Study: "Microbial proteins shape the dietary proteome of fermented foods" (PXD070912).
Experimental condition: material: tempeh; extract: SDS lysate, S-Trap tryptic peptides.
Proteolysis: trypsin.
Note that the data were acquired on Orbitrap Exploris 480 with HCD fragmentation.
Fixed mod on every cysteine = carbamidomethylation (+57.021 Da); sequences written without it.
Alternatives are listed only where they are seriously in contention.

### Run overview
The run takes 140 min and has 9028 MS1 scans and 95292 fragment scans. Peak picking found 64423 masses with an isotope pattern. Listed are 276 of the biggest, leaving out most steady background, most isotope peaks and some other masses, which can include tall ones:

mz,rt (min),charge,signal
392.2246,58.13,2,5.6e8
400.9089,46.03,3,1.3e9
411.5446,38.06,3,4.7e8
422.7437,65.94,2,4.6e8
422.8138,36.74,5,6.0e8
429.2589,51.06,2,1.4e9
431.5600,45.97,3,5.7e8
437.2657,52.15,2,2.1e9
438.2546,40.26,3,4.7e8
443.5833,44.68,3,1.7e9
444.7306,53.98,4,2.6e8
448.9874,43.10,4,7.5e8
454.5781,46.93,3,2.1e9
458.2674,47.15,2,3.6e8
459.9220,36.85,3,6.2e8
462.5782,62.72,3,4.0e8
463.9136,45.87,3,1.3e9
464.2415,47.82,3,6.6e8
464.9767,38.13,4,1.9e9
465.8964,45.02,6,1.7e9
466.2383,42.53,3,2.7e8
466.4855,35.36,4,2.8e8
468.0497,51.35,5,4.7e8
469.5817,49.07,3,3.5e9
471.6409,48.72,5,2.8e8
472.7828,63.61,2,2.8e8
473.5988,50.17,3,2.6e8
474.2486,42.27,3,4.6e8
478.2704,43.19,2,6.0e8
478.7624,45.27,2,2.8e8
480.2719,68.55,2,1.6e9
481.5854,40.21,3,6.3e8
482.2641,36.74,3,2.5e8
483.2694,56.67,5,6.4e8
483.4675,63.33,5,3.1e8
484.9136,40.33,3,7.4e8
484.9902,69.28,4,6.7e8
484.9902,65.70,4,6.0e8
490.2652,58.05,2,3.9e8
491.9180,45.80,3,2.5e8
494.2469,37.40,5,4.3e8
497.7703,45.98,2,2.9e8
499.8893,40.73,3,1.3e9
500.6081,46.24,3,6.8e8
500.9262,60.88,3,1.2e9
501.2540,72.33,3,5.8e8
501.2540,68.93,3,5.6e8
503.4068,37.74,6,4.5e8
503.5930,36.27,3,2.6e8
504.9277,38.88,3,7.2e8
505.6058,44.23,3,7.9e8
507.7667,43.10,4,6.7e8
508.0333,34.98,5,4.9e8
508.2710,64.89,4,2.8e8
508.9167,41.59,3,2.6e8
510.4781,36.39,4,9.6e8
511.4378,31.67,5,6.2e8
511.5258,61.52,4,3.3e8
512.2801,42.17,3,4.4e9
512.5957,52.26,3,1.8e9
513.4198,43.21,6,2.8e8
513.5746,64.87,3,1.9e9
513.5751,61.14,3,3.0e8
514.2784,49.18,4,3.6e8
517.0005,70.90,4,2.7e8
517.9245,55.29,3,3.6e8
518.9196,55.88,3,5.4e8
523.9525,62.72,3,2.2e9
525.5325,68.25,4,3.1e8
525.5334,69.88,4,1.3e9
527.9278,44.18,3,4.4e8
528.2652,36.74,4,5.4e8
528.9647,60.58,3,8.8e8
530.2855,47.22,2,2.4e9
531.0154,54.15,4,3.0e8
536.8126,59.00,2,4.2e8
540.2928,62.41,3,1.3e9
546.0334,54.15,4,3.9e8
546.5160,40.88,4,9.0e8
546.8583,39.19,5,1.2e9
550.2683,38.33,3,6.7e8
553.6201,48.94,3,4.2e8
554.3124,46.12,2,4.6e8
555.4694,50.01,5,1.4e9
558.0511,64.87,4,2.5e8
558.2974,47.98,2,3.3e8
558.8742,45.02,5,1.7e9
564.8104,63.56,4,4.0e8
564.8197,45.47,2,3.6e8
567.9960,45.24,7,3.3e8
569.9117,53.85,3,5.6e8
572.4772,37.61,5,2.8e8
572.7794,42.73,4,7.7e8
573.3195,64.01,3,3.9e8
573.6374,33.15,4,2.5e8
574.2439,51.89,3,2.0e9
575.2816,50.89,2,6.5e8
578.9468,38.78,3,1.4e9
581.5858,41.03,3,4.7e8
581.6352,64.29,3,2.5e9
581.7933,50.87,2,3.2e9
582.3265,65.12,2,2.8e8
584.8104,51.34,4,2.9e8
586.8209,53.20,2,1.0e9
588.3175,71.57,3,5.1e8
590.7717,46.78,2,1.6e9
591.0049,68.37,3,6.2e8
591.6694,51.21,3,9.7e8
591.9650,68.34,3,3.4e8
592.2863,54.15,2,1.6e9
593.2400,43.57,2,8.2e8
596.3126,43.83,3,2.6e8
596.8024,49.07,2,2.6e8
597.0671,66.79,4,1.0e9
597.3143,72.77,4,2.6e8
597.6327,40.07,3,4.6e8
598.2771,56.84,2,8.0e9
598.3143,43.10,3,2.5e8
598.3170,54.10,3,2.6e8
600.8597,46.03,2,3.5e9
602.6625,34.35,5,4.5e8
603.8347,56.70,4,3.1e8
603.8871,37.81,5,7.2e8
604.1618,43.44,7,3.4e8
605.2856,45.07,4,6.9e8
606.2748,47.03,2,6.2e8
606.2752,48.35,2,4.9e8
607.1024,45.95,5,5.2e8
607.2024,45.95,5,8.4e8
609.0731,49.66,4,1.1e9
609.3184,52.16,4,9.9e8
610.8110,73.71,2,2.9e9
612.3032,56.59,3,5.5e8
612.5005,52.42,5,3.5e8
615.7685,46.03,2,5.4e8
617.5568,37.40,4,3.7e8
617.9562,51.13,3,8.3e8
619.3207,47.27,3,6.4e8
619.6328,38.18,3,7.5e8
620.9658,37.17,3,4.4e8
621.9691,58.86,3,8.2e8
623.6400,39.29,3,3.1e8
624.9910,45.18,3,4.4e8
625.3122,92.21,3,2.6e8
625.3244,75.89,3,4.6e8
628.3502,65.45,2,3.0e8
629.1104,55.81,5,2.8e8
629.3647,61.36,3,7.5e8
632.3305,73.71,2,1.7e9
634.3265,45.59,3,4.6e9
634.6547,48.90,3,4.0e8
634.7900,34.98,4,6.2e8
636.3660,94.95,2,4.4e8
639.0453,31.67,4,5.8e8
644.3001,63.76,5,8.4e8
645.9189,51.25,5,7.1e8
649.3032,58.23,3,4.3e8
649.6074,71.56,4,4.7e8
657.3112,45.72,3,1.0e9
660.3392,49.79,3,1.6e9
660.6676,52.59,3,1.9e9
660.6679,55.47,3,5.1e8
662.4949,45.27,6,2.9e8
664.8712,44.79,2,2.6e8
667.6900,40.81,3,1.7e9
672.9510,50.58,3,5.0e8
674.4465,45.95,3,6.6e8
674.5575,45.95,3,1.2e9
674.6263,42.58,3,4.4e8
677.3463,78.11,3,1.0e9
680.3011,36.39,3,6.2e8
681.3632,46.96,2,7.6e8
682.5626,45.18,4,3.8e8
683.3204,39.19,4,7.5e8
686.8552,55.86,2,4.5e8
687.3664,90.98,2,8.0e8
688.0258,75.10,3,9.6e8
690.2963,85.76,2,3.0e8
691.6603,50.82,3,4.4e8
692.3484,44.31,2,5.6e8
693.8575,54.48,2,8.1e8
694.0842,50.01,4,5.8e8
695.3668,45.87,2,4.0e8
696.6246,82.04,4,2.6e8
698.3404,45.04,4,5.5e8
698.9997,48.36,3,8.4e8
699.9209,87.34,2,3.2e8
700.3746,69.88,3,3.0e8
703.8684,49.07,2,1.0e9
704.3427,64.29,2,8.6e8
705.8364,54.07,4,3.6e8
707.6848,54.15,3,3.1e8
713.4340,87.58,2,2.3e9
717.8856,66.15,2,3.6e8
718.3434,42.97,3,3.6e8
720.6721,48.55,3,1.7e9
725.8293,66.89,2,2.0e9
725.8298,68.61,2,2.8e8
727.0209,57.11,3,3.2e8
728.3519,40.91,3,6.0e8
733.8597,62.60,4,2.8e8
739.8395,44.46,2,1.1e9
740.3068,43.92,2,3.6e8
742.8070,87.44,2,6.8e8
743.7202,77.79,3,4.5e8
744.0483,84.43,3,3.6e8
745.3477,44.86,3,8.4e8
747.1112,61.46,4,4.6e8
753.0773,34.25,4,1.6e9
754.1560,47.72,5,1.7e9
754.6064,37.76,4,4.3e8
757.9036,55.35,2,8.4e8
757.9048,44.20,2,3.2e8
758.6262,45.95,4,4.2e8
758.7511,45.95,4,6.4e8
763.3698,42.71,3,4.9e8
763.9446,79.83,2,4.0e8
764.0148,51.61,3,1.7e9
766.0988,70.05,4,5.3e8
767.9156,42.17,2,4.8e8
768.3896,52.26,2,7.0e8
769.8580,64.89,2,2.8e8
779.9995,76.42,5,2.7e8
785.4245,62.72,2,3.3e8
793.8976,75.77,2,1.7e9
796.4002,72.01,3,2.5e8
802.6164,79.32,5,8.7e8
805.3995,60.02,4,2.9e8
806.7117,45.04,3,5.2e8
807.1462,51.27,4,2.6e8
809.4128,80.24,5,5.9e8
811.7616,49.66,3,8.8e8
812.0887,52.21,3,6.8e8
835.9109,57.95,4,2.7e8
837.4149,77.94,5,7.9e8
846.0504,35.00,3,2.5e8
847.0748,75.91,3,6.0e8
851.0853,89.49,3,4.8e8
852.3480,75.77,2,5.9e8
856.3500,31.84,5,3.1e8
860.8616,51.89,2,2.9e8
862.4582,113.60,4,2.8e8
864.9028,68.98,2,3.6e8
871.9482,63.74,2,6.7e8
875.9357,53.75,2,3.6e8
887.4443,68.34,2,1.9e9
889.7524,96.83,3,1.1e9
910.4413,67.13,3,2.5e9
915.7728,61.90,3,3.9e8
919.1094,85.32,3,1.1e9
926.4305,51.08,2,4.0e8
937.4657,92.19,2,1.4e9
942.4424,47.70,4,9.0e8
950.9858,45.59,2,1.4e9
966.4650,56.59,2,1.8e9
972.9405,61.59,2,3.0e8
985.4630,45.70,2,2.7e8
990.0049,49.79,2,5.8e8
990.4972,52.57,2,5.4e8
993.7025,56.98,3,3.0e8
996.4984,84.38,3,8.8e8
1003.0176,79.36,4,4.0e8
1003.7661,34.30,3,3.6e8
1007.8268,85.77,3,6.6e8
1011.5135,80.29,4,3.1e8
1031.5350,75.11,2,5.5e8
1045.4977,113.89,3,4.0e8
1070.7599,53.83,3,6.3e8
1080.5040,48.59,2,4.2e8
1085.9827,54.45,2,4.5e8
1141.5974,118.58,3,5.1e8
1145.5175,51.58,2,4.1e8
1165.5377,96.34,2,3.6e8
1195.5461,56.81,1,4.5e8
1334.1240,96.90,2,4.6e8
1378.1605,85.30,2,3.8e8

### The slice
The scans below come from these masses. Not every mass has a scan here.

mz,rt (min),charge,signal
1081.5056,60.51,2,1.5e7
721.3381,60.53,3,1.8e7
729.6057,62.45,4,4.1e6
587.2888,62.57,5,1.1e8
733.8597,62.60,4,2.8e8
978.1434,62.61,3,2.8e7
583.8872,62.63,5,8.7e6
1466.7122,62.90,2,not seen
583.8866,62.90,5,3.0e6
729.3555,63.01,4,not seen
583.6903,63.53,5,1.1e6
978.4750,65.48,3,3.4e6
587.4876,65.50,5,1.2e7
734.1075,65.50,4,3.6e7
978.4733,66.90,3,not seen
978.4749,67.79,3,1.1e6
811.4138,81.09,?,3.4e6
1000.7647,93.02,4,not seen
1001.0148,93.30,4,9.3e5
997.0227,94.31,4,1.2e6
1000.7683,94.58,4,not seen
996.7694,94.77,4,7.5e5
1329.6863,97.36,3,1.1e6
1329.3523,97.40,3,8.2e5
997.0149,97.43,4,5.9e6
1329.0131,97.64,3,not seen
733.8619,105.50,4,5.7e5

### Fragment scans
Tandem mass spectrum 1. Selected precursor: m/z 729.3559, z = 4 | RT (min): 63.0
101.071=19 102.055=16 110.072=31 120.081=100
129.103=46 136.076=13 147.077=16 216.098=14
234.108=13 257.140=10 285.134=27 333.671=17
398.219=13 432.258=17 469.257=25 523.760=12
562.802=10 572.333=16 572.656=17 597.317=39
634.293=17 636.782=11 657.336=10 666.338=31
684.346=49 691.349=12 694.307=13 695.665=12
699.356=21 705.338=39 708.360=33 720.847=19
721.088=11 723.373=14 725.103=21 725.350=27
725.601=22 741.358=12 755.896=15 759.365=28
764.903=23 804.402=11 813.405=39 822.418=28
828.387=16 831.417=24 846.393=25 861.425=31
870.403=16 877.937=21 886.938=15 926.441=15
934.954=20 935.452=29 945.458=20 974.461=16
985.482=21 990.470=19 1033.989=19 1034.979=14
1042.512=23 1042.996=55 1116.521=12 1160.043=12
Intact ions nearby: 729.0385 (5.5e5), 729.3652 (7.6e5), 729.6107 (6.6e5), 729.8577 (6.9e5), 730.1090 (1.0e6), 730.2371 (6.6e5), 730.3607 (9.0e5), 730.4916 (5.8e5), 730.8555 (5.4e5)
Proposed peptide: HFLAQSFNTNE[-18.0106]DIAEKLQSPDDERK (about even) or HFLAQSFNT[-18.0106]NEDIAEKLQSPDDERK (less likely) or HFLAQSFNTNED[-18.0106]IAEKLQSPDDERK (less likely) or HFLAQSFNTNEDIAE[-18.0106]KLQSPDDERK (less likely)
Fragment ions (first sequence): {"Imm-Q": 101.07, "Imm-E": 102.06, "Imm-H": 110.07, "Imm-F": 120.08, "y1-H2O+": 129.10, "QS internal": 216.10, "a2+": 257.14, "b2+": 285.13, "b6-H2O++": 333.67, "b3+": 398.22, "y3+": 432.26, "b4+": 469.26, "b9++": 523.76, "b5+": 597.32, "b6-H2O+": 666.34, "b6+": 684.35, "y12-H2O++": 699.36, "y12++": 708.36, "precursor-NH3++++": 725.10, "precursor-NH3++++ iso1": 725.35, "precursor-NH3++++ iso2": 725.60, "y6-H2O+": 741.36, "y13-H2O++": 755.90, "y6+": 759.37, "y13++": 764.90, "b7-H2O+": 813.41, "y14++": 822.42, "b22+++": 828.39, "b7+": 831.42, "y7+": 846.39, "y15++": 877.94, "y24+++": 926.44, "y16++": 934.95, "y16++ iso1": 935.45, "b8+": 945.46, "y8+": 974.46, "y17++": 985.48, "y18-NH3++": 1033.99, "y18++": 1042.51}

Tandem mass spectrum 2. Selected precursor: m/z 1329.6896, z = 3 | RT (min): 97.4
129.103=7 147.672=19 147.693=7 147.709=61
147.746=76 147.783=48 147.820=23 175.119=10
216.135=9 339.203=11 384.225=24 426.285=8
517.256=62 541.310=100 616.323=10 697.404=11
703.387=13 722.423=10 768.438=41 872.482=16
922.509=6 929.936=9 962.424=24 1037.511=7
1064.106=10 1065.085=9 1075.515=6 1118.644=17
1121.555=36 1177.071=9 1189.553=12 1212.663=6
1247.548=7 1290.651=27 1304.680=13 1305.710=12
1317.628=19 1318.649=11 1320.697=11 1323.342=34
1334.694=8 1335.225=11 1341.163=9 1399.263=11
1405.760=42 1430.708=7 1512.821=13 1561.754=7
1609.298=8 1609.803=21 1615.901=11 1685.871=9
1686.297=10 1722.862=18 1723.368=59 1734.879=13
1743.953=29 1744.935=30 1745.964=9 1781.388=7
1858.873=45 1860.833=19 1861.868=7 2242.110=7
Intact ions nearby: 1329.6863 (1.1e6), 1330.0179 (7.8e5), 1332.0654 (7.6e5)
Proposed peptide: GIRVN[+0.9840]GVAPGPVWTPIQPASKPAEMIQNLGCEVPMNR isolated at M+2 (highly likely)
Fragment ions: {"y1+": 175.12, "SK internal": 216.14, "PIQ internal": 339.20, "PASK internal": 384.23, "b4+": 426.29, "y4+": 517.26, "b5+": 541.31, "y5+": 616.32, "b7+": 697.40, "b14++": 703.39, "b8+": 768.44, "b17++": 872.48, "b10+": 922.51, "y16++": 929.94, "y8+": 962.42, "y18++": 1037.51, "b21++": 1064.11, "y9+": 1075.52, "b12+": 1118.64, "y20++": 1121.56, "y21-NH3++": 1177.07, "y10+": 1189.55, "b24++": 1212.66, "y23++": 1290.65, "y11+": 1317.63, "precursor-NH3+++": 1323.34, "b26++": 1334.69, "y24++": 1341.16, "b14+": 1405.76, "y12+": 1430.71, "y13+": 1561.75, "y29++": 1609.30, "y29++ iso1": 1609.80, "b16+": 1615.90, "y31-NH3++": 1685.87, "y32++": 1722.86, "y32++ iso1": 1723.37, "b33++": 1734.88, "b17+": 1743.95, "y16+": 1858.87, "y20+": 2242.11}

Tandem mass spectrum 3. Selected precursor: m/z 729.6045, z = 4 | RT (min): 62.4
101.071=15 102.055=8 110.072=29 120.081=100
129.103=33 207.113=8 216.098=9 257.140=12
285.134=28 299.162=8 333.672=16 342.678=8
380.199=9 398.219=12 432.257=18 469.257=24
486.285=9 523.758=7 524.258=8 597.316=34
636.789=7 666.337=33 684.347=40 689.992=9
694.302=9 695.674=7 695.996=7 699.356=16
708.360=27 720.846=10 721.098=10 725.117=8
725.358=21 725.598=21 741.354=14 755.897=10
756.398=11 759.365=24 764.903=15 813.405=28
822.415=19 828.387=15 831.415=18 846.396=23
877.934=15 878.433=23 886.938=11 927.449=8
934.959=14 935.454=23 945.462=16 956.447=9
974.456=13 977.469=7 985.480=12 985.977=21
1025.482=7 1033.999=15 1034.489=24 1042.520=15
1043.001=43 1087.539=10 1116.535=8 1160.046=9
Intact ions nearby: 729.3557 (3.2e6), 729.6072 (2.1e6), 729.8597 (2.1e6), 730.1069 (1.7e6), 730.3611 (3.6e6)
Proposed peptide: HFLAQSFNTN[-17.0265]EDIAEKLQSPDDERK (highly likely)
Fragment ions: {"Imm-Q": 101.07, "Imm-E": 102.06, "Imm-H": 110.07, "Imm-F": 120.08, "y1-H2O+": 129.10, "QS internal": 216.10, "a2+": 257.14, "b2+": 285.13, "b5++": 299.16, "b6-H2O++": 333.67, "b6++": 342.68, "b3+": 398.22, "y3+": 432.26, "b4+": 469.26, "b9++": 523.76, "b9++ iso1": 524.26, "b5+": 597.32, "b11++": 636.79, "b6-H2O+": 666.34, "b6+": 684.35, "b12++": 694.30, "y12-H2O++": 699.36, "y12++": 708.36, "y6-H2O+": 741.35, "y13-H2O++": 755.90, "y13-NH3++": 756.40, "y6+": 759.37, "y13++": 764.90, "b7-H2O+": 813.41, "y14++": 822.42, "y7-H2O+": 828.39, "b7+": 831.42, "y7+": 846.40, "y15-H2O++": 877.93, "y15-NH3++": 878.43, "y15++": 886.94, "b8-H2O+": 927.45, "y16++": 935.45, "b8+": 945.46, "y8-H2O+": 956.45, "y8+": 974.46, "y17++": 985.98, "y18-NH3++": 1034.49, "y18++": 1043.00, "y9+": 1087.54, "y19++": 1116.54, "y20++": 1160.05}

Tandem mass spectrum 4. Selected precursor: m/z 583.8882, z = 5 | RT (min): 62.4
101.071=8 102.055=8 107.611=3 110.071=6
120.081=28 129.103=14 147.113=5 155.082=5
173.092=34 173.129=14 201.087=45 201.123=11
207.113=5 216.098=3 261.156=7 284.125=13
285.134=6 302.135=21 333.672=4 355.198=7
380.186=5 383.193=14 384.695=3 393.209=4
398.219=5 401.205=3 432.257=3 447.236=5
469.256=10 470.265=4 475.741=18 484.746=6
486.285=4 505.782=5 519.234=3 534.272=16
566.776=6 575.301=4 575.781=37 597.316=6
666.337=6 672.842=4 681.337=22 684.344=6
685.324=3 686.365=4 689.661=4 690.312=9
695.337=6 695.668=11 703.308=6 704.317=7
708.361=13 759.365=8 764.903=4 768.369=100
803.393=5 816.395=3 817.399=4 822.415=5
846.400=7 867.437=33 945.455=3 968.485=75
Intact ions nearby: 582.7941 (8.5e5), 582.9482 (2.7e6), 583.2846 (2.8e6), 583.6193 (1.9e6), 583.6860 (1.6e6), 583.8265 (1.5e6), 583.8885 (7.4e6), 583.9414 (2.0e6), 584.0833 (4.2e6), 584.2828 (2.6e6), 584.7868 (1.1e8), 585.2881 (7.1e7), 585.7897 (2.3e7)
Proposed peptide: HFLAQSFNTN[-17.0265]EDIAEKLQSPDDERK (less likely) or HFLAQSFN[-17.0265]TNEDIAEKLQSPDDERK (less likely)
Fragment ions (first sequence): {"Imm-Q": 101.07, "Imm-E": 102.06, "Imm-H": 110.07, "Imm-F": 120.08, "y1-H2O+": 129.10, "y1+": 147.11, "b2+": 285.13, "b6-H2O++": 333.67, "y6++": 380.19, "b3+": 398.22, "y3+": 432.26, "b4+": 469.26, "b5+": 597.32, "b6-H2O+": 666.34, "y11++": 672.84, "b6+": 684.34, "y18+++": 695.67, "y12++": 708.36, "y6+": 759.37, "y13++": 764.90, "y14++": 822.42, "y7+": 846.40, "b8+": 945.46}

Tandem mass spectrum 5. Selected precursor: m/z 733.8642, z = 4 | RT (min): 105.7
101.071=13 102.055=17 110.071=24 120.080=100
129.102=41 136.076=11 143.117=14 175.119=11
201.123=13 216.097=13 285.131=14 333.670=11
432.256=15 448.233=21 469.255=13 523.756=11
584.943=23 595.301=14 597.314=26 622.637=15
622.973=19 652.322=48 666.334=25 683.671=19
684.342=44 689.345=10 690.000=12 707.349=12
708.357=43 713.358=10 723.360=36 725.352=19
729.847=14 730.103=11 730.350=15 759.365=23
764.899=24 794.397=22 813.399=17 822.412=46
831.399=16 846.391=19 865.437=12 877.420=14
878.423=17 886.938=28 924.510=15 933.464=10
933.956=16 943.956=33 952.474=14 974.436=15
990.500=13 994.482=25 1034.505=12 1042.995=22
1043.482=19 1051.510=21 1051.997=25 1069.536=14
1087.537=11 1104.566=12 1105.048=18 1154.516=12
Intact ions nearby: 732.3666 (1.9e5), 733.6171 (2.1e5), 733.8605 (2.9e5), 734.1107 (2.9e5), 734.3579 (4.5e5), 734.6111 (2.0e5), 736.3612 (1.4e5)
Against scan 3, the neutral mass is about 17.04 Da heavier. The peaks in common include scan 3's y6+, y7+, y8+, y9+, y12++, y13++, y14++ and y15++. Moved by the same mass, divided by the ion's charge: scan 3's y16++ to 943.96, y17++ to 994.48, y18++ to 1051.51.
Proposed peptide: HFLAQSFNTNEDIAEKLQSPDDERK (highly likely)
Fragment ions: {"Imm-Q": 101.07, "Imm-E": 102.06, "Imm-H": 110.07, "Imm-F": 120.08, "y1-H2O+": 129.10, "QS internal": 216.10, "b2+": 285.13, "b6-H2O++": 333.67, "y3+": 432.26, "b4+": 469.26, "b9++": 523.76, "b5+": 597.31, "b6-H2O+": 666.33, "b6+": 684.34, "y12++": 708.36, "b19+++": 725.35, "y6+": 759.37, "y13++": 764.90, "b7-H2O+": 813.40, "y14++": 822.41, "b7+": 831.40, "y7+": 846.39, "y15-NH3++": 878.42, "y15++": 886.94, "y16++": 943.96, "y8+": 974.44, "y17++": 994.48, "y18-NH3++": 1043.00, "y18++": 1051.51, "y9-H2O+": 1069.54, "y9+": 1087.54}

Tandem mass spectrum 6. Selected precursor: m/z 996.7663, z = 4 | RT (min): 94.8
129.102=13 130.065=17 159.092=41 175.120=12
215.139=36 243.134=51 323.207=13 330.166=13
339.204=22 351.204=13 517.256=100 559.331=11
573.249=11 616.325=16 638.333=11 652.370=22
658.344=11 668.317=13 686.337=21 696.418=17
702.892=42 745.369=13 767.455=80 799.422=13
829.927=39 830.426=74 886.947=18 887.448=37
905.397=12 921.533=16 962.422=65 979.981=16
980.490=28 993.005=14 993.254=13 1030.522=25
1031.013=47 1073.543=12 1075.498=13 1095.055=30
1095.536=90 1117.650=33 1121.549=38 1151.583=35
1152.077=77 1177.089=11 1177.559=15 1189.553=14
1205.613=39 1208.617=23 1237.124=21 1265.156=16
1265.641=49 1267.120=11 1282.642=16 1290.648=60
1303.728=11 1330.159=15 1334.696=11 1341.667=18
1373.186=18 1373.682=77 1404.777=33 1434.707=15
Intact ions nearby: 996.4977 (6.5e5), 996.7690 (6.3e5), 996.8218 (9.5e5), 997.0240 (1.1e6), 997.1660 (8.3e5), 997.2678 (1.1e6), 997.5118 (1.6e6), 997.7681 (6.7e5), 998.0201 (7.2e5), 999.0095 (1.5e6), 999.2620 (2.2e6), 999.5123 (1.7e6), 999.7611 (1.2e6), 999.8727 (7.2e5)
Proposed peptide: GIRVNGVAPGPVWTPIQPASKPAEMIQNLGCEVPMNR (highly likely)
Fragment ions: {"Imm-W": 159.09, "y1+": 175.12, "PIQ internal": 339.20, "PGPV internal": 351.20, "y4+": 517.26, "b12++": 559.33, "y5+": 616.33, "PGPVWT internal": 638.33, "b13++": 652.37, "b7+": 696.42, "b14++": 702.89, "y6+": 745.37, "b8+": 767.46, "y7+": 905.40, "b10+": 921.53, "y8+": 962.42, "y9+": 1075.50, "b12+": 1117.65, "y20++": 1121.55, "y10+": 1189.55, "y23++": 1290.65, "b13+": 1303.73, "b14+": 1404.78}
Another precursor seems to contribute: IESEGGLIETWNPNNKPFQCAGVALSR [z=3] - b2+ 243.13, b3+ 330.17, b7+ 686.34, b8+ 799.42, y11+ 1205.61

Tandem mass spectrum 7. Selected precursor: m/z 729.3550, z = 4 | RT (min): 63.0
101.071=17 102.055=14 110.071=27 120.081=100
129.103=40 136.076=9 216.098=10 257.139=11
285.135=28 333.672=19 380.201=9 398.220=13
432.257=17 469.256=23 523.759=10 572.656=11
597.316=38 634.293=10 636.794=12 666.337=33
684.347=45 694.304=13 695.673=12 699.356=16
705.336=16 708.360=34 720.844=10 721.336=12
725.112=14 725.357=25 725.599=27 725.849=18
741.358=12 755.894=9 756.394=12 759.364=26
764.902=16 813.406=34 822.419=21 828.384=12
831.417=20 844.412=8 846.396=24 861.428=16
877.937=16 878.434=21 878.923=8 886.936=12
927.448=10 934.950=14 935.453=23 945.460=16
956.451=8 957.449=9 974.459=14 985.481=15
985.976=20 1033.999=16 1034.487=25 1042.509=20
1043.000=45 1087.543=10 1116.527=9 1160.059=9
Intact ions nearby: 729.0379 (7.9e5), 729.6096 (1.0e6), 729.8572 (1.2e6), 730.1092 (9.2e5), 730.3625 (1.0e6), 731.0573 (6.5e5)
Proposed peptide: no peptide assigned

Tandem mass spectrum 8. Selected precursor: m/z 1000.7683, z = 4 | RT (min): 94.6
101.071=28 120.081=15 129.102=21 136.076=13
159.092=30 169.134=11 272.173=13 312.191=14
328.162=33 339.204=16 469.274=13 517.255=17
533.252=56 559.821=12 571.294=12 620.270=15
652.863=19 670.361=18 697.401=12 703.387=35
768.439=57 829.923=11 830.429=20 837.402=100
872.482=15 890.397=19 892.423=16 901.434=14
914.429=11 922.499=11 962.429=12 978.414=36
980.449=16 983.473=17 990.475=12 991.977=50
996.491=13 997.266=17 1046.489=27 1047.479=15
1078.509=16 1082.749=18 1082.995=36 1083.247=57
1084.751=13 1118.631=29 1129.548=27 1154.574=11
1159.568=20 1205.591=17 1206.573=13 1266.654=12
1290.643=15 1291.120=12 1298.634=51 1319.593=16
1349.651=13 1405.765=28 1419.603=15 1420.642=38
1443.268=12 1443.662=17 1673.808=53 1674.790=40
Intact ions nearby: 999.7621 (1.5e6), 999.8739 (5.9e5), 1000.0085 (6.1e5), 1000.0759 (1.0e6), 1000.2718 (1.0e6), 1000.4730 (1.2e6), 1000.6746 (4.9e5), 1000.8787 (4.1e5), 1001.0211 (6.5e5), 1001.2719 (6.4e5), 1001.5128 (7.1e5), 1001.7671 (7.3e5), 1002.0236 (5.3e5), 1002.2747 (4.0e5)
Relative to scan 6, this peptide measures about 16.01 Da heavier. Shifted by that mass, divided by the ion's charge: that scan's y4+ to 533.25, y8+ to 978.41, y20++ to 1129.55, y23++ to 1298.63.
Proposed peptide: GIRVNGVAPGPVWTPIQPASKPAEMIQNLGCEVPM[+15.9949]NR (about even)
Fragment ions: {"Imm-Q": 101.07, "Imm-W": 159.09, "y4+": 533.25, "y8+": 978.41, "precursor-NH3++++": 996.49, "y20++": 1129.55, "y23++": 1298.63}

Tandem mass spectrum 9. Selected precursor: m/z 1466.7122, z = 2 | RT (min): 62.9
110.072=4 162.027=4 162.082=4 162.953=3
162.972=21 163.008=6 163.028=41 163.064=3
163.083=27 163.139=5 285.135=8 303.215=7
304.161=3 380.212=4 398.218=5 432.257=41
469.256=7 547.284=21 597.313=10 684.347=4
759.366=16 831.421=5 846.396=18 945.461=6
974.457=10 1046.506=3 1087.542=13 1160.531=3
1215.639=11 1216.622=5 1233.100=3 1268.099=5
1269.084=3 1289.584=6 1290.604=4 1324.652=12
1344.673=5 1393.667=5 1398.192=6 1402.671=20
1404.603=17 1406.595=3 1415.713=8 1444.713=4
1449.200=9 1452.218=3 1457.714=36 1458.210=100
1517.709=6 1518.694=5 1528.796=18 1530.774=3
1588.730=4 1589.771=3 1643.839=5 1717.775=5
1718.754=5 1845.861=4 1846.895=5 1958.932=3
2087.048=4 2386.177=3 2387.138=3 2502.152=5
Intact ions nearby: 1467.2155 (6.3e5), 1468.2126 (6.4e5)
The same neutral mass as scan 5, in a different charge state, but 43 min earlier. Recurring here: that scan's b4+, b5+, b6+, y3+, y6+, y7+, y8+ and y9+.
Proposed peptide: HFLAQSFNTNEDIAEKLQSPDDERK (almost certain)
Fragment ions: {"Imm-H": 110.07, "b2+": 285.14, "y2+": 303.22, "b3-H2O+": 380.21, "b3+": 398.22, "y3+": 432.26, "b4+": 469.26, "y4+": 547.28, "b5+": 597.31, "b6+": 684.35, "y6+": 759.37, "b7+": 831.42, "y7+": 846.40, "b8+": 945.46, "y8+": 974.46, "b9+": 1046.51, "y9+": 1087.54, "b10+": 1160.53, "y10+": 1215.64, "y22++": 1268.10, "b11+": 1289.58, "y23++": 1324.65, "y11+": 1344.67, "b24++": 1393.67, "y24++": 1398.19, "b12+": 1404.60, "y12+": 1415.71, "precursor-H2O++": 1457.71, "precursor-NH3++": 1458.21, "b13+": 1517.71, "y13+": 1528.80, "b14+": 1588.73, "y14+": 1643.84, "b15+": 1717.78, "b16+": 1845.86, "b17+": 1958.93, "b18+": 2087.05, "b21+": 2386.18}

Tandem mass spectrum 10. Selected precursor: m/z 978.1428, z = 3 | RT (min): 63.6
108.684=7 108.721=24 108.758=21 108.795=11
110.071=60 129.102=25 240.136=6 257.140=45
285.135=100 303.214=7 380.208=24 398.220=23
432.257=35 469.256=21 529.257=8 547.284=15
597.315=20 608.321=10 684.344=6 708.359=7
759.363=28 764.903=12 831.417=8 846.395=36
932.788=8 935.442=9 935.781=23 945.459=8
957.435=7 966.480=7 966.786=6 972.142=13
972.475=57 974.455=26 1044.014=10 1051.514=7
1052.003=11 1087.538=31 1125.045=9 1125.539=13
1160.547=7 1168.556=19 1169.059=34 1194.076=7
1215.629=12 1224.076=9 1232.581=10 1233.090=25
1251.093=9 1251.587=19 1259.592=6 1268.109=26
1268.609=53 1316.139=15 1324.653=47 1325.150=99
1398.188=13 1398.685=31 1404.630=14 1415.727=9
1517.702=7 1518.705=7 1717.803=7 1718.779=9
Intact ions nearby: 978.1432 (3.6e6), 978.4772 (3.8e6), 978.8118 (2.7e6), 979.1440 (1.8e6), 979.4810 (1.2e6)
Same neutral mass as scan 9, at another charge. Recurring here: that scan's y7+, y8+, y9+, y10+, y12+, y22++, y23++ and y24++.
Proposed peptide: HFLAQSFNTNEDIAEKLQSPDDERK (almost certain)
Fragment ions: {"Imm-H": 110.07, "y1-H2O+": 129.10, "a2+": 257.14, "b2+": 285.14, "y2+": 303.21, "b3-H2O+": 380.21, "b3+": 398.22, "y3+": 432.26, "b4+": 469.26, "y4+": 547.28, "b5+": 597.32, "y10++": 608.32, "b6+": 684.34, "y12++": 708.36, "y6+": 759.36, "y13++": 764.90, "b7+": 831.42, "y7+": 846.40, "y16-NH3++": 935.44, "b8+": 945.46, "y8-NH3+": 957.44, "precursor-H2O+++": 972.14, "precursor-NH3+++": 972.48, "y8+": 974.46, "b18++": 1044.01, "y18++": 1051.51, "y9+": 1087.54, "y19++": 1125.05, "y19++ iso1": 1125.54, "b10+": 1160.55, "y20++": 1168.56, "y20++ iso1": 1169.06, "y10+": 1215.63, "y21-NH3++": 1224.08, "y21++": 1232.58, "y21++ iso1": 1233.09, "b22++": 1251.09, "b22++ iso1": 1251.59, "y22-NH3++": 1259.59, "y22++": 1268.11, "y22++ iso1": 1268.61, "y23-NH3++": 1316.14, "y23++": 1324.65, "y23++ iso1": 1325.15, "y24++": 1398.19, "y12-NH3+": 1398.69, "b12+": 1404.63, "y12+": 1415.73, "b13+": 1517.70, "b13+ iso1": 1518.71}

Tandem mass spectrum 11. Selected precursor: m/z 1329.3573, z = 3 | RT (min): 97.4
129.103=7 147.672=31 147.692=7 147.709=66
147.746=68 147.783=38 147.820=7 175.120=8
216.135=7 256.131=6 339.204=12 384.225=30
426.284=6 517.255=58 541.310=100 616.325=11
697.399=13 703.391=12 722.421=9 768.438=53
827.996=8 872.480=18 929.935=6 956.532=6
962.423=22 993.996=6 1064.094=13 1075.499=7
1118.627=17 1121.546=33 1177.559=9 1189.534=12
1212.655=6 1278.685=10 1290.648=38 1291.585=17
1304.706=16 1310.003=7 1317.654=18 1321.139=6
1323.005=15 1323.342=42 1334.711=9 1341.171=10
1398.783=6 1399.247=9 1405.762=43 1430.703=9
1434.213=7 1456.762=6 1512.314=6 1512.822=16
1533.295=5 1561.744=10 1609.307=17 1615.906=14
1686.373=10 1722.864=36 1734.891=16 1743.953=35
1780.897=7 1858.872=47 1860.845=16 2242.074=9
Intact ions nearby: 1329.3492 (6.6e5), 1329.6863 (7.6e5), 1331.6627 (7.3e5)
Proposed peptide: GIRVN[+0.9840]GVAPGPVWTPIQPASKPAEMIQNLGCEVPMNR isolated at M+1 (highly likely)
Fragment ions: {"y1+": 175.12, "SK internal": 216.14, "PAS internal": 256.13, "PIQ internal": 339.20, "PASK internal": 384.23, "b4+": 426.28, "y4+": 517.26, "b5+": 541.31, "y5+": 616.33, "b7+": 697.40, "b14++": 703.39, "b8+": 768.44, "b17++": 872.48, "y16++": 929.94, "b19++": 956.53, "y8+": 962.42, "y17++": 994.00, "b21++": 1064.09, "y9+": 1075.50, "b12+": 1118.63, "y20++": 1121.55, "y10+": 1189.53, "b24++": 1212.66, "y23++": 1290.65, "b13+": 1304.71, "y36+++": 1310.00, "precursor-H2O+++": 1323.01, "precursor-NH3+++": 1323.34, "b26++": 1334.71, "y24++": 1341.17, "b14+": 1405.76, "y12+": 1430.70, "y25++": 1434.21, "b29++": 1512.31, "b29++ iso1": 1512.82, "y13+": 1561.74, "y29++": 1609.31, "b16+": 1615.91, "y32++": 1722.86, "b33++": 1734.89, "b17+": 1743.95, "y16+": 1858.87, "y20+": 2242.07}

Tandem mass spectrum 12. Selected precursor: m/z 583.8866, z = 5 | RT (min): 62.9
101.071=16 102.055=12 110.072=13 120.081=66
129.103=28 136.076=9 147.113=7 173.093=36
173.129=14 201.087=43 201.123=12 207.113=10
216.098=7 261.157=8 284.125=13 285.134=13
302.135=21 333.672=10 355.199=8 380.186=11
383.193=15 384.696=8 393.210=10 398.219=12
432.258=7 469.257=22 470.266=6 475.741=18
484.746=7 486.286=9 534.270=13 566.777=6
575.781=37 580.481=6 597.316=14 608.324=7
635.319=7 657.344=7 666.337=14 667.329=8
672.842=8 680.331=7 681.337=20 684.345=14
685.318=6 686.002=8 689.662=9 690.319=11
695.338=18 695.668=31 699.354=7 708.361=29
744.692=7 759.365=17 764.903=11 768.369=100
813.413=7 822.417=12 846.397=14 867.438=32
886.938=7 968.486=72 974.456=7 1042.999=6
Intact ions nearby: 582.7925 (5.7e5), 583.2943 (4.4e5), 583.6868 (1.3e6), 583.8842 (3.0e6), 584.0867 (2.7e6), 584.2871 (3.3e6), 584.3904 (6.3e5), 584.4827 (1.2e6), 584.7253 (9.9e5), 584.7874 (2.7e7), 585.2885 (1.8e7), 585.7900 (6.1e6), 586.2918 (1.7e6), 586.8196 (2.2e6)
Proposed peptide: HFLAQSFN[-17.0265]TNEDIAEKLQSPDDERK (less likely) or HFLAQSFNTN[-17.0265]EDIAEKLQSPDDERK (less likely)
Fragment ions (first sequence): {"Imm-Q": 101.07, "Imm-E": 102.06, "Imm-H": 110.07, "Imm-F": 120.08, "y1-H2O+": 129.10, "y1+": 147.11, "b2+": 285.13, "b6-H2O++": 333.67, "y6++": 380.19, "b3+": 398.22, "y3+": 432.26, "b4+": 469.26, "precursor-NH3^5": 580.48, "b5+": 597.32, "y10++": 608.32, "b6-H2O+": 666.34, "y11++": 672.84, "b6+": 684.35, "y18+++": 695.67, "y12-H2O++": 699.35, "y12++": 708.36, "y19+++": 744.69, "y6+": 759.37, "y13++": 764.90, "b7-H2O+": 813.41, "y14++": 822.42, "y7+": 846.40, "y15++": 886.94, "y8+": 974.46, "y18++": 1043.00}

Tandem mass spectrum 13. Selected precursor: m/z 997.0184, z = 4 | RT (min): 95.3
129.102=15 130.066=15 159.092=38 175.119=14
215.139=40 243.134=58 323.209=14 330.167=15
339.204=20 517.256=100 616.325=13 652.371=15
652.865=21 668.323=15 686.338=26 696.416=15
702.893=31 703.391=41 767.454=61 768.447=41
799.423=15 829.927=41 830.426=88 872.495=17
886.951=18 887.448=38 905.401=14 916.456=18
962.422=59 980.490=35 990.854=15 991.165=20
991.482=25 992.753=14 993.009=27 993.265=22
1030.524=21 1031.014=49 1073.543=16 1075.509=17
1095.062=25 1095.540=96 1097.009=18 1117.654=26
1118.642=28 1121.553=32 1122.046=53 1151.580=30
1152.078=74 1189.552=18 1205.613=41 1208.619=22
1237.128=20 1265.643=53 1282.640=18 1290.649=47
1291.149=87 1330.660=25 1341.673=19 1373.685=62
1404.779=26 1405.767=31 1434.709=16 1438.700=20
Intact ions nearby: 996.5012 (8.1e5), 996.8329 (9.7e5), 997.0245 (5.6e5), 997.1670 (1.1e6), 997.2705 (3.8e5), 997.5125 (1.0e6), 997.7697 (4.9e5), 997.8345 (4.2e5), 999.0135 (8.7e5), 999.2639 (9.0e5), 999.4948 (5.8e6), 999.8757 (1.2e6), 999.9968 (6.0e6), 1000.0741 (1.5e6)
Proposed peptide: GIRVNGVAPGPVWTPIQPASKPAEMIQNLGCEVPMNR isolated at M+1 (more likely than not) or GIRVNGVAPGPVWTPIQ[+0.9840]PASKPAEMIQNLGCEVPMNR (less likely) or GIRVNGVAPGPVWTPIQPASKPAEMIQ[+0.9840]NLGCEVPMNR (less likely)
Fragment ions (first sequence): {"Imm-W": 159.09, "y1+": 175.12, "PIQ internal": 339.20, "y4+": 517.26, "y5+": 616.33, "b13++": 652.37, "b7+": 696.42, "b14++": 702.89, "b14++ iso1": 703.39, "b8+": 767.45, "y7+": 905.40, "y8+": 962.42, "y9+": 1075.51, "b12+": 1117.65, "y20++": 1121.55, "y20++ iso1": 1122.05, "y10+": 1189.55, "y23++": 1290.65, "y23++ iso1": 1291.15, "b14+": 1404.78}

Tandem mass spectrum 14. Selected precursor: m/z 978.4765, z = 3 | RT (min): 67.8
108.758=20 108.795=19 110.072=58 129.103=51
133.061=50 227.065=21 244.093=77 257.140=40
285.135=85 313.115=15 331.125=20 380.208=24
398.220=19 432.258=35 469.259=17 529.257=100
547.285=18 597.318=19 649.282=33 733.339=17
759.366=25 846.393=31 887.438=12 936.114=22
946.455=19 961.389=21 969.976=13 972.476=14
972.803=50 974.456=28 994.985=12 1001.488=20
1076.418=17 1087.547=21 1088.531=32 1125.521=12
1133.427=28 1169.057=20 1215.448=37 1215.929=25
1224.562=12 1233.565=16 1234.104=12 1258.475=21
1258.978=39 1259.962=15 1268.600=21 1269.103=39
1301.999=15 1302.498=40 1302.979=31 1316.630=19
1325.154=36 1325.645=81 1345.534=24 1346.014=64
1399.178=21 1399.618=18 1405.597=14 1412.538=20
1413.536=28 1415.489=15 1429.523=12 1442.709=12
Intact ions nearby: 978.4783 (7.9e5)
Proposed peptide: HFLAQSFN[+0.9840]TNEDIAEKLQSPDDERK (about even) or HFLAQSFNTN[+0.9840]EDIAEKLQSPDDERK (about even)
Fragment ions (first sequence): {"Imm-H": 110.07, "y1-H2O+": 129.10, "a2+": 257.14, "b2+": 285.14, "N[+0.9840]TN-H2O internal": 313.12, "N[+0.9840]TN internal": 331.13, "b3-H2O+": 380.21, "b3+": 398.22, "y3+": 432.26, "b4+": 469.26, "y4+": 547.29, "b5+": 597.32, "y6+": 759.37, "y7+": 846.39, "b8+": 946.46, "precursor-H2O+++": 972.48, "precursor-NH3+++": 972.80, "y8+": 974.46, "y9+": 1087.55, "y19++": 1125.52, "y20++": 1169.06, "y21-NH3++": 1224.56, "y22++": 1268.60, "y22++ iso1": 1269.10, "y23-NH3++": 1316.63, "y23++": 1325.15, "y23++ iso1": 1325.65, "b12+": 1405.60}

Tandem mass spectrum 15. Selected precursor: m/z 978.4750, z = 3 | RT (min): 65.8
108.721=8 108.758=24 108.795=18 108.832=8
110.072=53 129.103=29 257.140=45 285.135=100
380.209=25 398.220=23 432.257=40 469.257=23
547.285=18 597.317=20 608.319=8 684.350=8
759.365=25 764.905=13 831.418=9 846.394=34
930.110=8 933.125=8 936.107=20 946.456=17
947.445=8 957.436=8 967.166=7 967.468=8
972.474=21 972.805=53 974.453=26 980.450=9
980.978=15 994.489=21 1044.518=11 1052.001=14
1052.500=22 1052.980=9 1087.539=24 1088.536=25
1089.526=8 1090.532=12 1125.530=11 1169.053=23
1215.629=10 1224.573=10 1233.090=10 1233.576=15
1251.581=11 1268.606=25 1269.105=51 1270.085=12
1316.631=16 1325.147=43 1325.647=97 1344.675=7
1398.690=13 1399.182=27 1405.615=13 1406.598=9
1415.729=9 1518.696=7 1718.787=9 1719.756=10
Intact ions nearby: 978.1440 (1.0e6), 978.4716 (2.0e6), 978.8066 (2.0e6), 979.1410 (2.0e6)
Compared with scan 5, this peptide measures about 0.98 Da heavier. Recurring here: that scan's b7+, y3+, y6+, y7+, y8+, y9+, y13++ and y17++. Shifted by that mass, divided by the ion's charge: that scan's y18++ to 1052.00.
Proposed peptide: HFLAQSFN[+0.9840]TNEDIAEKLQSPDDERK (almost certain)
Fragment ions: {"Imm-H": 110.07, "y1-H2O+": 129.10, "a2+": 257.14, "b2+": 285.14, "b3-H2O+": 380.21, "b3+": 398.22, "y3+": 432.26, "b4+": 469.26, "y4+": 547.29, "b5+": 597.32, "y10++": 608.32, "b6+": 684.35, "y6+": 759.37, "y13++": 764.91, "b7+": 831.42, "y7+": 846.39, "b8+": 946.46, "y8-NH3+": 957.44, "precursor-H2O+++": 972.47, "precursor-NH3+++": 972.81, "y8+": 974.45, "y17++": 994.49, "b18++": 1044.52, "y18++": 1052.00, "y18++ iso1": 1052.50, "y9+": 1087.54, "y9+ iso1": 1088.54, "y19++": 1125.53, "y20++": 1169.05, "y10+": 1215.63, "y21-NH3++": 1224.57, "y21++": 1233.09, "b22++": 1251.58, "y22++": 1268.61, "y22++ iso1": 1269.11, "y23-NH3++": 1316.63, "y23++": 1325.15, "y23++ iso1": 1325.65, "y11+": 1344.68, "y24++": 1398.69, "y24++ iso1": 1399.18, "b12+": 1405.62, "y12+": 1415.73, "b13+": 1518.70, "b15+": 1718.79}

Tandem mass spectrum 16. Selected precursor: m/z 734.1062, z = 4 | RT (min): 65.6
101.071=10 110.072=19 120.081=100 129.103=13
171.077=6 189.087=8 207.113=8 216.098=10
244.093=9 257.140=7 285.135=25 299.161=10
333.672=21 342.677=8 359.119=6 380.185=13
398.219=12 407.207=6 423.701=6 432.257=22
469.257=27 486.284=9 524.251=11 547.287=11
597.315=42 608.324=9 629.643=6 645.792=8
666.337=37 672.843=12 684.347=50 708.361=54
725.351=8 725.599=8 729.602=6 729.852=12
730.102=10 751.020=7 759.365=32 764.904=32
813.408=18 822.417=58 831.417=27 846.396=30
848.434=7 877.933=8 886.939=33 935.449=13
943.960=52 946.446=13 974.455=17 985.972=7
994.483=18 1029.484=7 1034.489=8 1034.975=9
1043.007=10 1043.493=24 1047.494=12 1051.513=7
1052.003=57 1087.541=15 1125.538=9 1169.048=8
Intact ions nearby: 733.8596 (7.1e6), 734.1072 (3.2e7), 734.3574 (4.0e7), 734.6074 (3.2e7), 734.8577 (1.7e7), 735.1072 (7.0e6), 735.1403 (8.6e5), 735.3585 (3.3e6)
The same neutral mass as scan 15, at another charge and at about the same time. The peaks in common include scan 15's y8+, y9+, y10++, y13++, y17++, y18++, y19++ and y20++.
Proposed peptide: HFLAQSFN[+0.9840]TNEDIAEKLQSPDDERK (almost certain)
Fragment ions: {"Imm-Q": 101.07, "Imm-H": 110.07, "Imm-F": 120.08, "y1-H2O+": 129.10, "QS internal": 216.10, "NE internal": 244.09, "a2+": 257.14, "b2+": 285.14, "b5++": 299.16, "b6-H2O++": 333.67, "b6++": 342.68, "NED internal": 359.12, "y6++": 380.19, "b3+": 398.22, "b7-H2O++": 407.21, "y7++": 423.70, "y3+": 432.26, "b4+": 469.26, "b9++": 524.25, "y4+": 547.29, "b5+": 597.32, "y10++": 608.32, "y16+++": 629.64, "b11++": 645.79, "b6-H2O+": 666.34, "y11++": 672.84, "b6+": 684.35, "y12++": 708.36, "precursor-H2O++++": 729.60, "precursor-NH3++++": 729.85, "precursor-NH3++++ iso1": 730.10, "y6+": 759.37, "y13++": 764.90, "b7-H2O+": 813.41, "y14++": 822.42, "b7+": 831.42, "y7+": 846.40, "y15-H2O++": 877.93, "y15++": 886.94, "y16-NH3++": 935.45, "y16++": 943.96, "b8+": 946.45, "y8+": 974.46, "y17-NH3++": 985.97, "y17++": 994.48, "b9-H2O+": 1029.48, "y18-NH3++": 1043.49, "b9+": 1047.49, "y18++": 1052.00, "y9+": 1087.54, "y19++": 1125.54, "y20++": 1169.05}

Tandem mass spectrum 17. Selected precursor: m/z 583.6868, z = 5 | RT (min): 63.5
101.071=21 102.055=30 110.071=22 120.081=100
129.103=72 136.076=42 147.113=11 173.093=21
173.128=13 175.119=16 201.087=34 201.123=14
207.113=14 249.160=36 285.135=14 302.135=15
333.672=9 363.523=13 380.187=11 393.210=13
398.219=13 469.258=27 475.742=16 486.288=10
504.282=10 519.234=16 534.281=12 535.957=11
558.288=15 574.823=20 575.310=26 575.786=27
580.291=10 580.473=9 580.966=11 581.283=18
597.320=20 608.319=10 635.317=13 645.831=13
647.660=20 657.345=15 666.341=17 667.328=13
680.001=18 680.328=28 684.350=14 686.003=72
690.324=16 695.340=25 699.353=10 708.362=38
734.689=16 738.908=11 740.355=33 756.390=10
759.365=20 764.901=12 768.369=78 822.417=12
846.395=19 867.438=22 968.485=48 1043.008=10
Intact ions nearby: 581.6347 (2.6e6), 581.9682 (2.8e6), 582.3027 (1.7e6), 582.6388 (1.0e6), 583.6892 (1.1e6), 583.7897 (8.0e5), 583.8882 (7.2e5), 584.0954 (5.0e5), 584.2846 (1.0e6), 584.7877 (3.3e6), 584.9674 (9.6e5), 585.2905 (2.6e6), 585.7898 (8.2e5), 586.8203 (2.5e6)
Proposed peptide: none found

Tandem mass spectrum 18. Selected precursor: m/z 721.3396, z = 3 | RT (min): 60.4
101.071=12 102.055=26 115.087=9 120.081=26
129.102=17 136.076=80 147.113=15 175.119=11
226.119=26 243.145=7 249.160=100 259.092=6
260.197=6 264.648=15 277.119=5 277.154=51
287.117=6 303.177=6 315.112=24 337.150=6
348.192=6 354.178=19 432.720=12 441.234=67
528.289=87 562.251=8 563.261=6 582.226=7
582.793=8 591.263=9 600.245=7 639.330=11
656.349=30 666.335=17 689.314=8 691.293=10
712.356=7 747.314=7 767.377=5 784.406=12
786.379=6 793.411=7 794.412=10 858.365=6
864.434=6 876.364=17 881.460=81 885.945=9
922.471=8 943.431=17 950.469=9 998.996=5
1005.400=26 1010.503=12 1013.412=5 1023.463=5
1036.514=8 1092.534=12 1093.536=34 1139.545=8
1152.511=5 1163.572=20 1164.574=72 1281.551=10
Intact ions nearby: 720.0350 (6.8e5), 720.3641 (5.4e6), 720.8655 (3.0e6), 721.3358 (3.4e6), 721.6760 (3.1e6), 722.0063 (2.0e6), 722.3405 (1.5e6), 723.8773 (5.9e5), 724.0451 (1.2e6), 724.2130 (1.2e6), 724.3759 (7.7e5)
Proposed peptide: IYPGCPSTFEEPQQPQQR (almost certain)
Fragment ions: {"Imm-Q": 101.07, "Imm-E": 102.06, "Imm-F": 120.08, "Imm-Y": 136.08, "y1+": 175.12, "PQ internal": 226.12, "a2+": 249.16, "EE internal": 259.09, "y4++": 264.65, "FE internal": 277.12, "b2+": 277.15, "y2+": 303.18, "PGC internal": 315.11, "PQQ internal": 354.18, "y7-NH3++": 432.72, "y7++": 441.23, "y4+": 528.29, "PSTFE internal": 562.25, "a5+": 563.26, "b5+": 591.26, "PGCPST internal": 600.25, "y5+": 656.35, "PSTFEE internal": 691.29, "y6-NH3+": 767.38, "y6+": 784.41, "y13++": 786.38, "y7-NH3+": 864.43, "y7+": 881.46, "y16++": 943.43, "y8+": 1010.50, "b9+": 1023.46, "y9+": 1139.55, "b10+": 1152.51, "b11+": 1281.55}

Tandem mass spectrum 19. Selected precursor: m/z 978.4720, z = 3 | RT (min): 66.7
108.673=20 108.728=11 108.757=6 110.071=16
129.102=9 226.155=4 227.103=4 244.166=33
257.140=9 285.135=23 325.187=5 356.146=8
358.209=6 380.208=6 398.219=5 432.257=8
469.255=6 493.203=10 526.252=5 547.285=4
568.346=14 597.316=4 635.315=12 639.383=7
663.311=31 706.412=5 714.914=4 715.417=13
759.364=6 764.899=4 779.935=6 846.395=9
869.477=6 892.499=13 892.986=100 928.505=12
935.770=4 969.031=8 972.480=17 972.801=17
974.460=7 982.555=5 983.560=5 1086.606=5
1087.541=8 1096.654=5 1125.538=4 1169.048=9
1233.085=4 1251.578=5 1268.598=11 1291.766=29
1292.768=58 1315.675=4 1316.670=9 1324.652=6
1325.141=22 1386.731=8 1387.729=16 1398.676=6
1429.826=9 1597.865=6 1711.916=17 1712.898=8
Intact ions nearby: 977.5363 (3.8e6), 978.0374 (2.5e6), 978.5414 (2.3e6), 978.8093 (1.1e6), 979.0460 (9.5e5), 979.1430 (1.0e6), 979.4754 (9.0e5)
The same neutral mass as scan 16, in a different charge state. A modification may sit on another residue here, which would move the fragments between the two sites. Recurring here: scan 16's y4+, y6+, y7+, y8+, y9+, y13++, y19++ and y20++.
Proposed peptide: HFLAQSFNTN[+0.9840]EDIAEKLQSPDDERK (about even) or HFLAQSFN[+0.9840]TNEDIAEKLQSPDDERK (less likely)
Fragment ions (first sequence): {"Imm-H": 110.07, "y1-H2O+": 129.10, "a2+": 257.14, "b2+": 285.14, "b3-H2O+": 380.21, "b3+": 398.22, "y3+": 432.26, "b4+": 469.26, "y4+": 547.29, "b5+": 597.32, "y6+": 759.36, "y13++": 764.90, "y7+": 846.40, "precursor-NH3+++": 972.80, "y8+": 974.46, "y9+": 1087.54, "y19++": 1125.54, "y20++": 1169.05, "y21++": 1233.09, "b22++": 1251.58, "y22++": 1268.60, "y23++": 1325.14, "y24++": 1398.68}

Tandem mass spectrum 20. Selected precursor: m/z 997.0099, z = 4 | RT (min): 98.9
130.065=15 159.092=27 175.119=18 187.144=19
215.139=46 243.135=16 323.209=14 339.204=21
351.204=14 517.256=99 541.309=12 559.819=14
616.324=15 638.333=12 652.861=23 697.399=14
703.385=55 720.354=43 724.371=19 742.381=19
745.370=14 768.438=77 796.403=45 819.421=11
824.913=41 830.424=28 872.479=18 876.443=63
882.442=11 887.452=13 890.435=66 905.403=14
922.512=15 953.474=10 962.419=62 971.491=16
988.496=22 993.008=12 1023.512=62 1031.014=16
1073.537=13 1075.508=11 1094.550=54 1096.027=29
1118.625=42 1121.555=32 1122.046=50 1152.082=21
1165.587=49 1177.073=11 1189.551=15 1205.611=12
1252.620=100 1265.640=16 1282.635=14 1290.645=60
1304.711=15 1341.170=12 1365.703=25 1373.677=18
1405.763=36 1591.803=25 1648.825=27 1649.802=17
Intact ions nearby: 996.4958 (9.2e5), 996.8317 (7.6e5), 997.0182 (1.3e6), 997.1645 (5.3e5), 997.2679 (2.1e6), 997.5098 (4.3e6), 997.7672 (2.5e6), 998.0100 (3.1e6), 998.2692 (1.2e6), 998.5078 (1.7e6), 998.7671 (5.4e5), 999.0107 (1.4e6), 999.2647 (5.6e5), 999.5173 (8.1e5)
Proposed peptide: GIRVN[+0.9840]GVAPGPVWTPIQPASKPAEMIQNLGCEVPMNR (about even)
Fragment ions: {"Imm-W": 159.09, "y1+": 175.12, "PIQ internal": 339.20, "PGPV internal": 351.20, "y4+": 517.26, "b5+": 541.31, "b12++": 559.82, "y5+": 616.32, "PGPVWT internal": 638.33, "b13++": 652.86, "b7+": 697.40, "b14++": 703.39, "y6+": 745.37, "b8+": 768.44, "b17++": 872.48, "y7+": 905.40, "b10+": 922.51, "y8+": 962.42, "y9+": 1075.51, "b12+": 1118.63, "y20++": 1121.56, "y21-NH3++": 1177.07, "y10+": 1189.55, "y23++": 1290.65, "b13+": 1304.71, "y24++": 1341.17, "b14+": 1405.76}

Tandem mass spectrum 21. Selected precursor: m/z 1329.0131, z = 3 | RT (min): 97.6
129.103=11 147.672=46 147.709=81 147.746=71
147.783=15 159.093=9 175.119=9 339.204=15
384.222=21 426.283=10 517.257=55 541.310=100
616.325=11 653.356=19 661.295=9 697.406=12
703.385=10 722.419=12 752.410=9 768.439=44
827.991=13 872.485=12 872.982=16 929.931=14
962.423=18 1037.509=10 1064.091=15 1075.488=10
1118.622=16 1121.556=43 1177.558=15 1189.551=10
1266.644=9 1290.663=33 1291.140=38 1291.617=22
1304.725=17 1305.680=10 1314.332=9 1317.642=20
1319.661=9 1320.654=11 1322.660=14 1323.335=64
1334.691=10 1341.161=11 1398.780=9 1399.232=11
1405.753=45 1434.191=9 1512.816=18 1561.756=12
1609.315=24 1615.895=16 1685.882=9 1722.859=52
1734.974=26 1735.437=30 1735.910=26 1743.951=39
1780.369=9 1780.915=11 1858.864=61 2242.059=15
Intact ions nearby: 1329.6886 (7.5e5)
Relative to scan 6, the neutral mass is about 0.98 Da heavier. Recurring here: that scan's y1+, y4+, y5+, y8+, y9+, y10+, y20++ and y23++. Moved by the same mass: that scan's b7+ to 697.41, b8+ to 768.44, b12+ to 1118.62, b13+ to 1304.73, b14+ to 1405.75.
Proposed peptide: GIRVN[+0.9840]GVAPGPVWTPIQPASKPAEMIQNLGCEVPMNR (almost certain)
Fragment ions: {"Imm-W": 159.09, "y1+": 175.12, "PIQ internal": 339.20, "PASK internal": 384.22, "b4+": 426.28, "y4+": 517.26, "b5+": 541.31, "y5+": 616.33, "b7+": 697.41, "b14++": 703.39, "b8+": 768.44, "b17++": 872.49, "b17++ iso1": 872.98, "y16++": 929.93, "y8+": 962.42, "y18++": 1037.51, "b21++": 1064.09, "y9+": 1075.49, "b12+": 1118.62, "y20++": 1121.56, "y10+": 1189.55, "y23++": 1290.66, "b13+": 1304.73, "precursor-NH3+++": 1323.34, "b26++": 1334.69, "y24++": 1341.16, "b14+": 1405.75, "y25++": 1434.19, "y13+": 1561.76, "y29++": 1609.32, "b16+": 1615.90, "y32++": 1722.86, "b17+": 1743.95, "y33++": 1780.37, "y16+": 1858.86, "y20+": 2242.06}

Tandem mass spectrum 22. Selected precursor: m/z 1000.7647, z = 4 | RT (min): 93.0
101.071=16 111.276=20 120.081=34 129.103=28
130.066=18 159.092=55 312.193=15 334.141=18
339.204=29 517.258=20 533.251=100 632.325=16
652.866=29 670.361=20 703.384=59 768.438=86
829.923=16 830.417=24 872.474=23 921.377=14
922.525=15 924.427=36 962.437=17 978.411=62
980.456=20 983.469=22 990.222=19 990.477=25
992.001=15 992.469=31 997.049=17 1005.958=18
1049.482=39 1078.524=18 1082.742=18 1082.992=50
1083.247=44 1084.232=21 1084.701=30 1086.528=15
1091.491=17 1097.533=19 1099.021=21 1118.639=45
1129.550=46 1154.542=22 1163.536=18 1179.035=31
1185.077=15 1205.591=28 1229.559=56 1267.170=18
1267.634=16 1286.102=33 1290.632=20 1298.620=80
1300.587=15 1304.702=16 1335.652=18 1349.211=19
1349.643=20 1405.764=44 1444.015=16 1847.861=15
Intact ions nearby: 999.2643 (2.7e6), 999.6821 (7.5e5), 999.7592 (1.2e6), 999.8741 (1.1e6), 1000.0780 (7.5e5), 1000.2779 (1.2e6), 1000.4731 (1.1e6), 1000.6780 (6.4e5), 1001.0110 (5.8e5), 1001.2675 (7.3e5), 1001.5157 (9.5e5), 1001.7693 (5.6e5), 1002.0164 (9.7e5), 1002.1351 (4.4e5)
Against scan 6, the neutral mass is about 15.99 Da heavier. Shifted by that mass: scan 6's y4+ to 533.25, y5+ to 632.33, y7+ to 921.38, y8+ to 978.41, y9+ to 1091.49.
Proposed peptide: GIRVNGVAPGPVWTPIQPASKPAEMIQNLGCEVPM[+15.9949]NR (about even)
Fragment ions: {"Imm-Q": 101.07, "Imm-W": 159.09, "TPI internal": 312.19, "PIQ internal": 339.20, "y4+": 533.25, "y5+": 632.33, "y7+": 921.38, "y8+": 978.41, "y29+++": 1078.52, "y9+": 1091.49, "y20-CH4SO++": 1097.53, "y20++": 1129.55, "y21-NH3++": 1185.08, "y23++": 1298.62}

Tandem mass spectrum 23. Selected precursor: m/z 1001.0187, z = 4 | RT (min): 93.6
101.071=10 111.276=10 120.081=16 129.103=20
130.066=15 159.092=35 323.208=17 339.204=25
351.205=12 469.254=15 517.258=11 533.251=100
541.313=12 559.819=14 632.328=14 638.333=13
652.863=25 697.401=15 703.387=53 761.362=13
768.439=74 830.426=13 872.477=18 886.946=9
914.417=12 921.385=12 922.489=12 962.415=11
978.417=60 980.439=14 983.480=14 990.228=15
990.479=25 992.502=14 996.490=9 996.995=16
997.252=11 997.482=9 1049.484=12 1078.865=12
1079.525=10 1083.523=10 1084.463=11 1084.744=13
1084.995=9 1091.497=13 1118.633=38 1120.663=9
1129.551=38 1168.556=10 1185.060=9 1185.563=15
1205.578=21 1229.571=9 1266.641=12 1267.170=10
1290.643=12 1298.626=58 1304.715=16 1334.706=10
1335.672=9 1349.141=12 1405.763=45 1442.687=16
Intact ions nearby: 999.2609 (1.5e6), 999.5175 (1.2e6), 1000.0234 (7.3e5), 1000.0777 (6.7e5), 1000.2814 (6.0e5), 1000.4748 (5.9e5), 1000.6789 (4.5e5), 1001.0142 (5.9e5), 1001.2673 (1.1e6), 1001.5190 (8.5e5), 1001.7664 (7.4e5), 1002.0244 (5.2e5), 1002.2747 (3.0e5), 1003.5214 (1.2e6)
Relative to scan 21, the neutral mass is about 16.03 Da heavier. Recurring here: scan 21's b7+, b8+, b12+, b13+, b14+, b14++, b17++ and b26++. Shifted by that mass, divided by the ion's charge: scan 21's y9+ to 1091.50, y20++ to 1129.55.
Proposed peptide: GIRVN[+0.9840]GVAPGPVWTPIQPASKPAEMIQNLGCEVPM[+15.9949]NR (more likely than not) or GIRVN[+0.9840]GVAPGPVWTPIQPASKPAEMIQNLGCEVP[+15.9949]MNR (less likely)
Fragment ions (first sequence): {"Imm-Q": 101.07, "Imm-W": 159.09, "PIQ internal": 339.20, "PGPV internal": 351.21, "y4-CH4SO+": 469.25, "y4+": 533.25, "b5+": 541.31, "b12++": 559.82, "y5+": 632.33, "PGPVWT internal": 638.33, "b13++": 652.86, "b7+": 697.40, "b14++": 703.39, "y6+": 761.36, "b8+": 768.44, "b17++": 872.48, "y8-CH4SO+": 914.42, "y7+": 921.39, "y8+": 978.42, "y9+": 1091.50, "b12+": 1118.63, "y20++": 1129.55, "y21-NH3++": 1185.06, "y21-NH3++ iso1": 1185.56, "y23-CH4SO++": 1266.64, "y23++": 1298.63, "b13+": 1304.72, "b26++": 1334.71, "b14+": 1405.76}

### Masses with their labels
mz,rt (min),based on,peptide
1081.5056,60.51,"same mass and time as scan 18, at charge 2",IYPGCPSTFEEPQQPQQR
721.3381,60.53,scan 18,IYPGCPSTFEEPQQPQQR
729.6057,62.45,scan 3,HFLAQSFNTN[-17.0265]EDIAEKLQSPDDERK
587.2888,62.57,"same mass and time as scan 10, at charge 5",HFLAQSFNTNEDIAEKLQSPDDERK
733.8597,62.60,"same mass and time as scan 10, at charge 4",HFLAQSFNTNEDIAEKLQSPDDERK
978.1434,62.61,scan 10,HFLAQSFNTNEDIAEKLQSPDDERK
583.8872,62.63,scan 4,HFLAQSFNTN[-17.0265]EDIAEKLQSPDDERK (only a guess)
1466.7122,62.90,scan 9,HFLAQSFNTNEDIAEKLQSPDDERK
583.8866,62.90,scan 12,HFLAQSFN[-17.0265]TNEDIAEKLQSPDDERK (only a guess)
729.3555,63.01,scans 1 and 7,HFLAQSFNTNE[-18.0106]DIAEKLQSPDDERK (uncertain)
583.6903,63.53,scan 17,no label
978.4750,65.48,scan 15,HFLAQSFN[+0.9840]TNEDIAEKLQSPDDERK
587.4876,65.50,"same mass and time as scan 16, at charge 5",HFLAQSFN[+0.9840]TNEDIAEKLQSPDDERK
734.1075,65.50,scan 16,HFLAQSFN[+0.9840]TNEDIAEKLQSPDDERK
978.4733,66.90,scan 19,HFLAQSFNTN[+0.9840]EDIAEKLQSPDDERK (site uncertain)
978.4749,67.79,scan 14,HFLAQSFN[+0.9840]TNEDIAEKLQSPDDERK (site uncertain)
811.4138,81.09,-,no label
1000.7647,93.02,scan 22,GIRVNGVAPGPVWTPIQPASKPAEMIQNLGCEVPM[+15.9949]NR (uncertain)
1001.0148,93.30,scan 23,GIRVN[+0.9840]GVAPGPVWTPIQPASKPAEMIQNLGCEVPM[+15.9949]NR (site uncertain)
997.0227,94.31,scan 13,GIRVNGVAPGPVWTPIQPASKPAEMIQNLGCEVPMNR isolated at M+1 (modification uncertain)
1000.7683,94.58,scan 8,GIRVNGVAPGPVWTPIQPASKPAEMIQNLGCEVPM[+15.9949]NR (uncertain)
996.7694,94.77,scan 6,GIRVNGVAPGPVWTPIQPASKPAEMIQNLGCEVPMNR
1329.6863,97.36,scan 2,GIRVN[+0.9840]GVAPGPVWTPIQPASKPAEMIQNLGCEVPMNR isolated at M+2
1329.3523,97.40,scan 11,GIRVN[+0.9840]GVAPGPVWTPIQPASKPAEMIQNLGCEVPMNR isolated at M+1
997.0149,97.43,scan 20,GIRVN[+0.9840]GVAPGPVWTPIQPASKPAEMIQNLGCEVPMNR (only a guess)
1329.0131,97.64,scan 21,GIRVN[+0.9840]GVAPGPVWTPIQPASKPAEMIQNLGCEVPMNR
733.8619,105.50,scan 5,HFLAQSFNTNEDIAEKLQSPDDERK